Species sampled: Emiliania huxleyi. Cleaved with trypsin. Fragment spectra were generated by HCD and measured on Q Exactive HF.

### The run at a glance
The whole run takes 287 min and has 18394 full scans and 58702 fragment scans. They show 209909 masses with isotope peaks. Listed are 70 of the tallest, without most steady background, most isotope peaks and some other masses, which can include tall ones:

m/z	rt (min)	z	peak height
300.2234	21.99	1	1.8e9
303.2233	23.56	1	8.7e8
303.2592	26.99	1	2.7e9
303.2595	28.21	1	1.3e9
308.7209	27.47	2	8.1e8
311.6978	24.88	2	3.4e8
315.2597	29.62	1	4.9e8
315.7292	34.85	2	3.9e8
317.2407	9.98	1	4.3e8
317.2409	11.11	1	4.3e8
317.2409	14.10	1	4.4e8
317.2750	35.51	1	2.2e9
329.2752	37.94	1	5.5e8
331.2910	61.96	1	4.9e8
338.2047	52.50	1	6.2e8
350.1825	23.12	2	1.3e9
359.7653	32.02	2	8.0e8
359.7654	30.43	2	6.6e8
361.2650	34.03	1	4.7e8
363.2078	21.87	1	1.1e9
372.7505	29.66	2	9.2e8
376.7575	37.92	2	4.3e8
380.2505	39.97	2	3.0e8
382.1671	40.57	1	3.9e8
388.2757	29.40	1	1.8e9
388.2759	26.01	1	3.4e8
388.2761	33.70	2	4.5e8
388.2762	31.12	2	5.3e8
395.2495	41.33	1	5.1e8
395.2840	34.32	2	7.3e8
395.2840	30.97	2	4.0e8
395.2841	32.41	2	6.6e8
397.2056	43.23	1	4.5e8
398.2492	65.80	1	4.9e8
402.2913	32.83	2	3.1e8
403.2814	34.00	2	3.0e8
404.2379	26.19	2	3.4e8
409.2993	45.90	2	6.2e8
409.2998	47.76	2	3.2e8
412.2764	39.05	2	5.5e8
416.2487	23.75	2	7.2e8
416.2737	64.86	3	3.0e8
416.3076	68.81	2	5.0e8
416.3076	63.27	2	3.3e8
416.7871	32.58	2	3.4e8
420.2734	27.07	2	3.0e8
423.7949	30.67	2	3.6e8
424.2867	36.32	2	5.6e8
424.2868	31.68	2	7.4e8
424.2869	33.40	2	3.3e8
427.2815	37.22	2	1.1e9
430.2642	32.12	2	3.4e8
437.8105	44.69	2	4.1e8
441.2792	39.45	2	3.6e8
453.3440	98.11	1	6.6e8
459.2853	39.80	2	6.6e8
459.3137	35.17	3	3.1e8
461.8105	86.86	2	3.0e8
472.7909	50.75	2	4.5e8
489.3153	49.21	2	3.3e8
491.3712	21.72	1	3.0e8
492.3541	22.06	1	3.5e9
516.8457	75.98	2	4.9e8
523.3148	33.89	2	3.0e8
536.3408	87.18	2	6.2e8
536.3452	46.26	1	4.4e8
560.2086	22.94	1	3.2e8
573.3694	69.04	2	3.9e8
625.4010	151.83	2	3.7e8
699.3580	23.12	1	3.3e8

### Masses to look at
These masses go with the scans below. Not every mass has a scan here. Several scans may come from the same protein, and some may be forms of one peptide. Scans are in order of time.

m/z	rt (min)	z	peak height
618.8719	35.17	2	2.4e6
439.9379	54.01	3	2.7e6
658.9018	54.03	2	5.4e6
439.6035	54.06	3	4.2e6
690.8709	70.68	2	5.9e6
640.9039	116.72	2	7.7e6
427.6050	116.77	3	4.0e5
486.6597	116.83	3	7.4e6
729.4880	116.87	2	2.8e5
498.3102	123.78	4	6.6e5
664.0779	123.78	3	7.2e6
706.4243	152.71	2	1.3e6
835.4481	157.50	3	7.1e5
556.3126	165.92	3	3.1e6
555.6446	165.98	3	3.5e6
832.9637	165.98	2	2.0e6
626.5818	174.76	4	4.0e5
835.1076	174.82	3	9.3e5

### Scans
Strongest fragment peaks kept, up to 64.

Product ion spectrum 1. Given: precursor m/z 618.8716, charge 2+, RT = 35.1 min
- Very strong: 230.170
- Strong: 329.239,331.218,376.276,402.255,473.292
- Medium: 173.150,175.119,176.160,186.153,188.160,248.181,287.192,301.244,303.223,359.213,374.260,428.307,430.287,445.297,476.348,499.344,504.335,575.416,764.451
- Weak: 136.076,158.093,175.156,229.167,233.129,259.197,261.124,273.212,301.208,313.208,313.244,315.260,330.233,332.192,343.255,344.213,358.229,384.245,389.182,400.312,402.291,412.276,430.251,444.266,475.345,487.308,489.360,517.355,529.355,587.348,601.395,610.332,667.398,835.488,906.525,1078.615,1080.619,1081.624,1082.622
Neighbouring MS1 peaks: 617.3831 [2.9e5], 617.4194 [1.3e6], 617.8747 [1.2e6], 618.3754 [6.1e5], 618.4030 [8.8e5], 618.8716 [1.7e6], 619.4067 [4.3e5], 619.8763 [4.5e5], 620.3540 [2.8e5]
Proposed sequence: (tmt)-TAAPYQK(tmt) (prob. 0.99)
Source protein: magnesium chelatase (EMIHUDRAFT_420555, R1BIU3)
Matched peaks:
mz,ion
136.076,Y immonium
230.170,whole tag
303.223,a1
331.218,b1
374.260,a2
376.276,y1
384.245,b2-H2O
389.182,int PYQ
402.255,b2
445.297,a3
473.292,b3
487.308,y2-NH3
504.335,y2
667.398,y3
764.451,y4
835.488,y5
906.525,y6

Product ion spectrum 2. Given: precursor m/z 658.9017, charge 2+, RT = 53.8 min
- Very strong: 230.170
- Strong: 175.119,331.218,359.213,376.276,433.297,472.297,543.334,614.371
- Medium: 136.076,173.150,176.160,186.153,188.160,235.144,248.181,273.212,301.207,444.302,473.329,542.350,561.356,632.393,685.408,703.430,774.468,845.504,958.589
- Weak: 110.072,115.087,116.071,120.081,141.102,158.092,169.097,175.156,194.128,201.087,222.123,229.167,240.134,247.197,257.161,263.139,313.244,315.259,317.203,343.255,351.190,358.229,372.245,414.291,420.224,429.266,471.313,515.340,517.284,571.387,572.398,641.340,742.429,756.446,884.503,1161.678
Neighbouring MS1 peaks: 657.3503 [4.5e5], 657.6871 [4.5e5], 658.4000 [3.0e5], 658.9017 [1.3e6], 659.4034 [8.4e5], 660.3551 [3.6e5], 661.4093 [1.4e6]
Proposed sequence: (tmt)-EIAAAAQGK(tmt) (prob. 0.99)
Source protein: magnesium chelatase (EMIHUDRAFT_420555, R1BIU3)
Matched peaks:
mz,ion
230.170,whole tag
331.218,a1
359.213,b1
376.276,y1
433.297,y2
444.302,a2
472.297,b2
515.340,a3
543.334,b3
561.356,y3
614.371,b4
632.393,y4
685.408,b5
703.430,y5
756.446,b6
774.468,y6
845.504,y7
884.503,b7
958.589,y8

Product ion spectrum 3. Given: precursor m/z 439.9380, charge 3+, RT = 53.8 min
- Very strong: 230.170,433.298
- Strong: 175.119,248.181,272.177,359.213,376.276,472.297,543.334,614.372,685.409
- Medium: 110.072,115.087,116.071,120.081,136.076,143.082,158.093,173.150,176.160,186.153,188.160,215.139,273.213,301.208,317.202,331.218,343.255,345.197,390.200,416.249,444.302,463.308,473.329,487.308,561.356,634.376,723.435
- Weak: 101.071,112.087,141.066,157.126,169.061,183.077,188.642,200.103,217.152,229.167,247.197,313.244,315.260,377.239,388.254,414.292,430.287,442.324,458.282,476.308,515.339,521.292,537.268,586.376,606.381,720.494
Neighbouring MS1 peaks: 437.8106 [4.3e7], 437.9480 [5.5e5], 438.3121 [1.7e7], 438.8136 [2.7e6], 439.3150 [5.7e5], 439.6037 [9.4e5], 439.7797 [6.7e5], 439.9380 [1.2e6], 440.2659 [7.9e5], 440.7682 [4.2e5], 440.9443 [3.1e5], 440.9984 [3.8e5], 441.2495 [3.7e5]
Proposed sequence: (tmt)-EIAAAAQGK(tmt) picked at isotope +1 (prob. 0.99)
Source protein: magnesium chelatase (EMIHUDRAFT_420555, R1BIU3)
Matched peaks:
mz,ion
101.071,Q immonium
188.642,y1^2
217.152,y2^2
230.170,whole tag
331.218,a1
359.213,b1
376.276,y1
433.298,y2
444.302,a2
472.297,b2
515.339,a3
543.334,b3
561.356,y3
586.376,a4
614.372,b4
685.409,b5

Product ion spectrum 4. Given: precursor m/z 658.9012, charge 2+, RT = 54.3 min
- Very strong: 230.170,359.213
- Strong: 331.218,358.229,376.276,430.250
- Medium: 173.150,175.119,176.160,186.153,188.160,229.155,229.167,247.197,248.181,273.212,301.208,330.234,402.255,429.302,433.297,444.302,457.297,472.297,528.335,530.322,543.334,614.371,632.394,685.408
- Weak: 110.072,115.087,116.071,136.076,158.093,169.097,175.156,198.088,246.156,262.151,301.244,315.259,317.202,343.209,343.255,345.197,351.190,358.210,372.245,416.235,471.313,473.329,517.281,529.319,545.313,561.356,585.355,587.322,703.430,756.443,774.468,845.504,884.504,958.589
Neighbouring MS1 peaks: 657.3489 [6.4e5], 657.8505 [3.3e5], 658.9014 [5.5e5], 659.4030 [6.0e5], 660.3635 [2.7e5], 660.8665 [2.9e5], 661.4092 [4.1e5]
Same precursor as scan 2. The peaks in common include that scan's y1, y2, y3, y4, y5, y6, y7 and y8.
Proposed sequence: (tmt)-EIAAAAQGK(tmt) (prob. 0.99)
Source protein: magnesium chelatase (EMIHUDRAFT_420555, R1BIU3)
Matched peaks:
mz,ion
230.170,whole tag
331.218,a1
359.213,b1
376.276,y1
433.297,y2
444.302,a2
472.297,b2
543.334,b3
561.356,y3
614.371,b4
632.394,y4
685.408,b5
703.430,y5
756.443,b6
774.468,y6
845.504,y7
884.504,b7
958.589,y8

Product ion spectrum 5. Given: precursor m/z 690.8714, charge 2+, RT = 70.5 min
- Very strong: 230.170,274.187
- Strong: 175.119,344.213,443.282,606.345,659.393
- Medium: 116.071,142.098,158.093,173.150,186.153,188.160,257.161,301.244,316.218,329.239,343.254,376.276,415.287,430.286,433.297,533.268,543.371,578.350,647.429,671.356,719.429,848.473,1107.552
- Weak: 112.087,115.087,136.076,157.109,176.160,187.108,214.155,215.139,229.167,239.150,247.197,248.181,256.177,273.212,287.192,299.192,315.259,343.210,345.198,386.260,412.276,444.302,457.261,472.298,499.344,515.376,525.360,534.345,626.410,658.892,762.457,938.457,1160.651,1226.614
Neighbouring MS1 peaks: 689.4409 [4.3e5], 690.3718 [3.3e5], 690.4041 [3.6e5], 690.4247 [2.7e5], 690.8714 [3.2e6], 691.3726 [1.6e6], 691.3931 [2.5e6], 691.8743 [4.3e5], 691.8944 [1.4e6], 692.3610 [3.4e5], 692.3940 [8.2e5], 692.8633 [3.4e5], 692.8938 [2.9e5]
Proposed sequence: (tmt)-NVYIEGSDVR (prob. 0.99)
Source protein: magnesium chelatase (EMIHUDRAFT_420555, R1BIU3)
Matched peaks:
mz,ion
112.087,R-NH3 immonium
136.076,Y immonium
157.109,y1-H2O
158.093,y1-NH3
175.119,y1
230.170,whole tag
256.177,y2-H2O
257.161,y2-NH3
274.187,y2
316.218,a1
344.213,b1
415.287,a2
443.282,b2
533.268,y5
578.350,a3
606.345,b3
719.429,b4
848.473,b5
938.457,y8
1107.552,b8

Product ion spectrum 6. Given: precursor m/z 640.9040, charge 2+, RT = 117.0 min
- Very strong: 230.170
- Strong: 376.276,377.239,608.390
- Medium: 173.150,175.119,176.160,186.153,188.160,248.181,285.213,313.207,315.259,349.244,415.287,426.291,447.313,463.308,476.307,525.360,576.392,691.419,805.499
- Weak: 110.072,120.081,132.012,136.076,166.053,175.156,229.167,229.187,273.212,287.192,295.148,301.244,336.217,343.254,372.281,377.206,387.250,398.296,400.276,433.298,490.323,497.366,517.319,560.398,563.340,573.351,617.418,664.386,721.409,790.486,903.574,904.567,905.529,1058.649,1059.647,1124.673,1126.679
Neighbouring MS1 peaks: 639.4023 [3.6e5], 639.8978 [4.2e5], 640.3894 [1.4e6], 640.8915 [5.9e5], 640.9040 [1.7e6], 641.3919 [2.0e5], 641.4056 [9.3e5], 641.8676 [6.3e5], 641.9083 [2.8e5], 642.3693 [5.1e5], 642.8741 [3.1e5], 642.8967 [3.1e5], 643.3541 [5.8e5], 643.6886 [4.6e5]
Proposed sequence: (tmt)-FVSTGLAK(tmt) (prob. 0.99)
Source protein: magnesium chelatase (EMIHUDRAFT_420555, R1BIU3)
Matched peaks:
mz,ion
120.081,F immonium
230.170,whole tag
349.244,a1
376.276,y1
377.239,b1
447.313,y2
476.307,b2
560.398,y3
563.340,b3
617.418,y4
664.386,b4
721.409,b5
805.499,y6
904.567,y7
905.529,b7

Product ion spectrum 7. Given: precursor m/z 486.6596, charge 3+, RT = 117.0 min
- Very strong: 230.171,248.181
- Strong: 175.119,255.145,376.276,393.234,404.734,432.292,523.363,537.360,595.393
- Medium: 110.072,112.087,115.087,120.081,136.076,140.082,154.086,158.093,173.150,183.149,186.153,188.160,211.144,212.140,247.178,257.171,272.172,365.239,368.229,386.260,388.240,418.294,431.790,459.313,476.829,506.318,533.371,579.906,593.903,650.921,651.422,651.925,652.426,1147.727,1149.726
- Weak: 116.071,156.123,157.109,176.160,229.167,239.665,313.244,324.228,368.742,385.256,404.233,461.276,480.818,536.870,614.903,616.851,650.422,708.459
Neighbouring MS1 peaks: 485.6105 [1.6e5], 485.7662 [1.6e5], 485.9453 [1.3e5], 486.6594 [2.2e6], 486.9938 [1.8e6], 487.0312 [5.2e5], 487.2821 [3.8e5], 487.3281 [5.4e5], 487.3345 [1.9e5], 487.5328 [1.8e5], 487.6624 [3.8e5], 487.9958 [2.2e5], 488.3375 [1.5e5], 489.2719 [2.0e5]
Proposed sequence: (tmt)-YIK(tmt)PILPR (prob. 0.99)
Source protein: magnesium chelatase (EMIHUDRAFT_420555, R1BIU3)
Matched peaks:
mz,ion
112.087,R-NH3 immonium
136.076,Y immonium
157.109,y1-H2O
158.093,y1-NH3
175.119,y1
230.171,whole tag
255.145,y2-NH3
272.172,y2
324.228,int PIL
365.239,a1
368.229,y3-NH3
385.256,y3
393.234,b1
432.292,b3^2
476.829,y6^2
480.818,b4^2
506.318,b2
533.371,y7^2
537.360,b5^2
593.903,b6^2
595.393,y5

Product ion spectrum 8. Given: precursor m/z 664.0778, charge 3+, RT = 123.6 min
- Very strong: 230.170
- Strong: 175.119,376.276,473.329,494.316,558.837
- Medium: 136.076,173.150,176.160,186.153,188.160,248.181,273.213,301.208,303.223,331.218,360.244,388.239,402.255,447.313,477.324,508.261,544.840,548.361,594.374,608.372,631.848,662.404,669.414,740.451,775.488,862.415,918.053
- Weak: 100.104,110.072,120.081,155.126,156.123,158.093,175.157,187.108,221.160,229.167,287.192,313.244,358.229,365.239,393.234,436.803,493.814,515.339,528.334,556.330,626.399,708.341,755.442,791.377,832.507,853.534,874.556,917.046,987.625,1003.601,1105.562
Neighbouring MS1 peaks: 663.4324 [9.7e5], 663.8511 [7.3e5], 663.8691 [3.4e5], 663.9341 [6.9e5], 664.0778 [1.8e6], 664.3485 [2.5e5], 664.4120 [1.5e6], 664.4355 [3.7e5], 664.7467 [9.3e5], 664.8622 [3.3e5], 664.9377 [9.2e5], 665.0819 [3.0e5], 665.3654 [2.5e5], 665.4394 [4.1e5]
Proposed sequence: (tmt)-TALK(tmt)DEVINTAK(tmt) (prob. 0.99)
Source protein: magnesium chelatase (EMIHUDRAFT_420555, R1BIU3)
Matched peaks:
mz,ion
230.170,whole tag
303.223,a1
331.218,b1
376.276,y1
402.255,b2
436.803,b4^2
447.313,y2
494.316,b5^2
515.339,b3
548.361,y3
558.837,b6^2
608.372,b7^2
662.404,y4
775.488,y5
874.556,y6
987.625,b5
1003.601,y7

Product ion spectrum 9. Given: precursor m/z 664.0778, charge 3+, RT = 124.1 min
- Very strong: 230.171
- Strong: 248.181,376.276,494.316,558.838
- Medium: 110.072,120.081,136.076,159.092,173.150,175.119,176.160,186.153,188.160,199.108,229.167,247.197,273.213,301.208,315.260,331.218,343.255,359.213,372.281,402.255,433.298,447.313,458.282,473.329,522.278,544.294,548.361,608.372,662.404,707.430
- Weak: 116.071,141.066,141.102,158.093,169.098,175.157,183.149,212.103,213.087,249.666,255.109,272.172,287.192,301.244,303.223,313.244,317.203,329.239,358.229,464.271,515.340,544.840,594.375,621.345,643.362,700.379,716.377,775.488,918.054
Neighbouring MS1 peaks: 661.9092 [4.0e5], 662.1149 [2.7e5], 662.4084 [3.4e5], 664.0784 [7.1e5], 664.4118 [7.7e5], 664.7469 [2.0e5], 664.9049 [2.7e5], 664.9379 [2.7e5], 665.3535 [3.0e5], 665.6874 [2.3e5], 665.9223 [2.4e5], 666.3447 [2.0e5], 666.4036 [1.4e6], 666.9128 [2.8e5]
Same precursor as scan 8. The peaks in common include scan 8's b5^2, b6^2, b7^2, y1, y2, y3, y4 and y5.
Proposed sequence: (tmt)-TALK(tmt)DEVINTAK(tmt) (prob. 0.99)
Source protein: magnesium chelatase (EMIHUDRAFT_420555, R1BIU3)
Matched peaks:
mz,ion
230.171,whole tag
303.223,a1
331.218,b1
376.276,y1
402.255,b2
447.313,y2
494.316,b5^2
515.340,b3
548.361,y3
558.838,b6^2
608.372,b7^2
662.404,y4
775.488,y5

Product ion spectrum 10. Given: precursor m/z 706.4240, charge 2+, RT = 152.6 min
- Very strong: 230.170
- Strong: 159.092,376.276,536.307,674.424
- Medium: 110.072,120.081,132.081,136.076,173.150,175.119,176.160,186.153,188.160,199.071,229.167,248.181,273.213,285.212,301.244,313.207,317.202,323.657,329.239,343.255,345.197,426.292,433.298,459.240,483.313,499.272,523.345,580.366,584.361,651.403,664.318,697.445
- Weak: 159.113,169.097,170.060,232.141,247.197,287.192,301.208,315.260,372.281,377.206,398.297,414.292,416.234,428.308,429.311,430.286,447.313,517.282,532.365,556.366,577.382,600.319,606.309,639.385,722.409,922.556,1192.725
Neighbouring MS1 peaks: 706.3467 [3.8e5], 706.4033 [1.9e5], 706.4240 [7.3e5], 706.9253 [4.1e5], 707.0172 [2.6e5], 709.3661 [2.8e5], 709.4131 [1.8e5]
Proposed sequence: (tmt)-M(ox)LGTLAGFK(tmt) (prob. 0.90)
Source protein: magnesium chelatase (EMIHUDRAFT_420555, R1BIU3)
Matched peaks:
mz,ion
120.081,F immonium
230.170,whole tag
376.276,y1
377.206,b1
426.292,b2-CH4SO
483.313,b3-CH4SO
523.345,y2
580.366,y3
584.361,b4-CH4SO
651.403,y4
674.424,p-CH4SO^2
697.445,b5-CH4SO
922.556,y7

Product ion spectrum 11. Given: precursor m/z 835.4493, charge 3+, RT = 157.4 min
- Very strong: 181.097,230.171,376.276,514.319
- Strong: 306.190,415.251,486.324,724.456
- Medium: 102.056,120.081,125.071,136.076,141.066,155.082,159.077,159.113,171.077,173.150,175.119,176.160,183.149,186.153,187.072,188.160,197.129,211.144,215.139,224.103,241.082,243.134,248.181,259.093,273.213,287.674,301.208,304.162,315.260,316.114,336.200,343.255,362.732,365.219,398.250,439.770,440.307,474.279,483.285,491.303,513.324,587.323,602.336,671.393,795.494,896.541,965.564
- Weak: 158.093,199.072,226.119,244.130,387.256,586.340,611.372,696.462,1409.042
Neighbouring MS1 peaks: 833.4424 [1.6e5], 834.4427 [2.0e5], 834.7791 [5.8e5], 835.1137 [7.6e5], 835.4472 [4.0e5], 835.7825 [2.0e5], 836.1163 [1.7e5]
Proposed sequence: (tmt)-ANVPLATSVGEELEEPM(ox)DK(tmt) picked at isotope +1 (prob. 0.85) or something unlisted (prob. 0.15)
Source protein: magnesium chelatase (EMIHUDRAFT_420555, R1BIU3)
Matched peaks:
mz,ion
102.056,E immonium
226.119,int SVG-H2O
230.171,whole tag
244.130,int SVG
273.213,a1
301.208,b1
316.114,int GEE
376.276,y1
387.256,a2
415.251,b2
474.279,y2-NH3
486.324,a3
491.303,y2
514.319,b3
611.372,b4
671.393,y4-CH4SO
696.462,a5
724.456,b5
795.494,b6
896.541,b7
965.564,b8-H2O

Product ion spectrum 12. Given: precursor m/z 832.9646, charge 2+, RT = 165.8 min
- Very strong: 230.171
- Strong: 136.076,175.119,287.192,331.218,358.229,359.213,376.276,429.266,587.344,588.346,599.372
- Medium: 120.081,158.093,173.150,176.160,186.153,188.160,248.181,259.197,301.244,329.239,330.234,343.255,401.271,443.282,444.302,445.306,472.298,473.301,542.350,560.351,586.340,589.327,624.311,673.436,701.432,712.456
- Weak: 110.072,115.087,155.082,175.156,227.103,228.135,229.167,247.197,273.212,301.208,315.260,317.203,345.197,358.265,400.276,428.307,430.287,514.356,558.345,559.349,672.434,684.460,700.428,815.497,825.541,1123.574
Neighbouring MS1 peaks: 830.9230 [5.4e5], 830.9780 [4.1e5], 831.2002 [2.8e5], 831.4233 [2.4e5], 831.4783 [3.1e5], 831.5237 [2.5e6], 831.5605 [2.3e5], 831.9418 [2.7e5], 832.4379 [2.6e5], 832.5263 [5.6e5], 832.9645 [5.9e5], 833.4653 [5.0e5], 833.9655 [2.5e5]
Proposed sequence: (tmt)-GAAIGLLSEAYQSR (prob. 0.99)
Source protein: magnesium chelatase (EMIHUDRAFT_420555, R1BIU3)
Matched peaks:
mz,ion
136.076,Y immonium
158.093,y1-NH3
175.119,y1
230.171,whole tag
259.197,a1
287.192,b1
330.234,a2
358.229,b2
401.271,a3
429.266,b3
514.356,a4
542.350,b4
599.372,b5
624.311,y5
684.460,a6
712.456,b6
825.541,b7
1123.574,y10

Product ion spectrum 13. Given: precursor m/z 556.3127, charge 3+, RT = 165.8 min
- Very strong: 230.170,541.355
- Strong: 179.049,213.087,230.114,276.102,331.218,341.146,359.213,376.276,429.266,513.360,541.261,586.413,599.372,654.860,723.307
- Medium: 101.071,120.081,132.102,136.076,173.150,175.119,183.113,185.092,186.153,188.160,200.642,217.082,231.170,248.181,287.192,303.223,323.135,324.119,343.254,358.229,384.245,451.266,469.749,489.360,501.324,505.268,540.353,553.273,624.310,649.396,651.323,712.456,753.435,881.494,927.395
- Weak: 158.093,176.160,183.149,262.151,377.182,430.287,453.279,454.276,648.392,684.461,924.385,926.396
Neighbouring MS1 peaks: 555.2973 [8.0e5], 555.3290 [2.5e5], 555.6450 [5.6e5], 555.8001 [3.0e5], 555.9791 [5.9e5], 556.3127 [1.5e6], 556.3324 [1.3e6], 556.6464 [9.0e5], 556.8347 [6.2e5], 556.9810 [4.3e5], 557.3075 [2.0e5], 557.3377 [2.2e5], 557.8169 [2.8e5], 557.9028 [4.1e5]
Proposed sequence: (tmt)-GAAIGLLSEAYQSR picked at isotope +2 (prob. 0.90)
Source protein: magnesium chelatase (EMIHUDRAFT_420555, R1BIU3)
Matched peaks:
mz,ion
101.071,Q immonium
136.076,Y immonium
158.093,y1-NH3
175.119,y1
230.170,whole tag
262.151,y2
287.192,b1
358.229,b2
377.182,y6^2
429.266,b3
553.273,y4
599.372,b5
624.310,y5
684.461,a6
712.456,b6

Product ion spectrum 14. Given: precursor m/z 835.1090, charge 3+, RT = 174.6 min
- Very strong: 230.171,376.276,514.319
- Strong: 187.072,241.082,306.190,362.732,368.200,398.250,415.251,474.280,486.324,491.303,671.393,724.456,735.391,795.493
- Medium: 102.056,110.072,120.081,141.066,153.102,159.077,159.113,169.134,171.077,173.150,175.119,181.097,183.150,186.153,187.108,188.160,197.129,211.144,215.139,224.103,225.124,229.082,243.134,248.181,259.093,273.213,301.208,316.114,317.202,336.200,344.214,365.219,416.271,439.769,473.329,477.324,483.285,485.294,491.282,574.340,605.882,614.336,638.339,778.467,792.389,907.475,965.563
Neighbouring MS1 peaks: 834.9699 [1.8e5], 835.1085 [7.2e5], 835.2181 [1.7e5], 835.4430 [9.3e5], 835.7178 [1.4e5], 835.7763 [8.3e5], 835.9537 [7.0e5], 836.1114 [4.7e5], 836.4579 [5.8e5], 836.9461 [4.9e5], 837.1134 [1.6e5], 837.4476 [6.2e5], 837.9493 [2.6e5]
Proposed sequence: (tmt)-ANVPLATSVGEELEEPM(ox)DK(tmt) (prob. 0.99)
Source protein: magnesium chelatase (EMIHUDRAFT_420555, R1BIU3)
Matched peaks:
mz,ion
102.056,E immonium
230.171,whole tag
273.213,a1
301.208,b1
316.114,int GEE
336.200,y4-CH4SO^2
368.200,y4^2
376.276,y1
415.251,b2
474.280,y2-NH3
486.324,a3
491.303,y2
514.319,b3
574.340,y3-CH4SO
638.339,y3
671.393,y4-CH4SO
724.456,b5
735.391,y4
778.467,b6-NH3
795.493,b6
965.563,b8-H2O

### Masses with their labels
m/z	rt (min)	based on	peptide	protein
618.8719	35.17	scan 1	(tmt)-TAAPYQK(tmt)	magnesium chelatase (R1BIU3)
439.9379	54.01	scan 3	(tmt)-EIAAAAQGK(tmt) picked at isotope +1	magnesium chelatase (R1BIU3)
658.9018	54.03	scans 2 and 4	(tmt)-EIAAAAQGK(tmt)	magnesium chelatase (R1BIU3)
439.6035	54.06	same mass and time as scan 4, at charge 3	(tmt)-EIAAAAQGK(tmt)	magnesium chelatase (R1BIU3)
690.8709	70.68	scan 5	(tmt)-NVYIEGSDVR	magnesium chelatase (R1BIU3)
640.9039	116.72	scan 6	(tmt)-FVSTGLAK(tmt)	magnesium chelatase (R1BIU3)
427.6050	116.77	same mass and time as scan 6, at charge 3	(tmt)-FVSTGLAK(tmt)	magnesium chelatase (R1BIU3)
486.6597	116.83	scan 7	(tmt)-YIK(tmt)PILPR	magnesium chelatase (R1BIU3)
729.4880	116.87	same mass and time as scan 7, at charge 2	(tmt)-YIK(tmt)PILPR	magnesium chelatase (R1BIU3)
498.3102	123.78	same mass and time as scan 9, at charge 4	(tmt)-TALK(tmt)DEVINTAK(tmt)	magnesium chelatase (R1BIU3)
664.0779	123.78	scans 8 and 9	(tmt)-TALK(tmt)DEVINTAK(tmt)	magnesium chelatase (R1BIU3)
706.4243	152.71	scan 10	(tmt)-M(ox)LGTLAGFK(tmt)	magnesium chelatase (R1BIU3)
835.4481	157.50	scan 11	(tmt)-ANVPLATSVGEELEEPM(ox)DK(tmt) picked at isotope +1	magnesium chelatase (R1BIU3)
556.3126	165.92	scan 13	(tmt)-GAAIGLLSEAYQSR picked at isotope +2	magnesium chelatase (R1BIU3)
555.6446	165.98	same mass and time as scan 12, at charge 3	(tmt)-GAAIGLLSEAYQSR	magnesium chelatase (R1BIU3)
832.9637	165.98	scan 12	(tmt)-GAAIGLLSEAYQSR	magnesium chelatase (R1BIU3)
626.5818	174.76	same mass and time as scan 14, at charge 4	(tmt)-ANVPLATSVGEELEEPM(ox)DK(tmt)	magnesium chelatase (R1BIU3)
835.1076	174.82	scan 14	(tmt)-ANVPLATSVGEELEEPM(ox)DK(tmt)	magnesium chelatase (R1BIU3)

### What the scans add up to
- Scans 1, 2, 3, 4, 5, 6, 7, 8, 9, 10, 11, 12, 13 and 14: 9 peptides of magnesium chelatase (EMIHUDRAFT_420555, R1BIU3). These scans cover residues 446-453, 467-473, 494-503, 532-545, 619-658 and 668-684 of its 708 residues.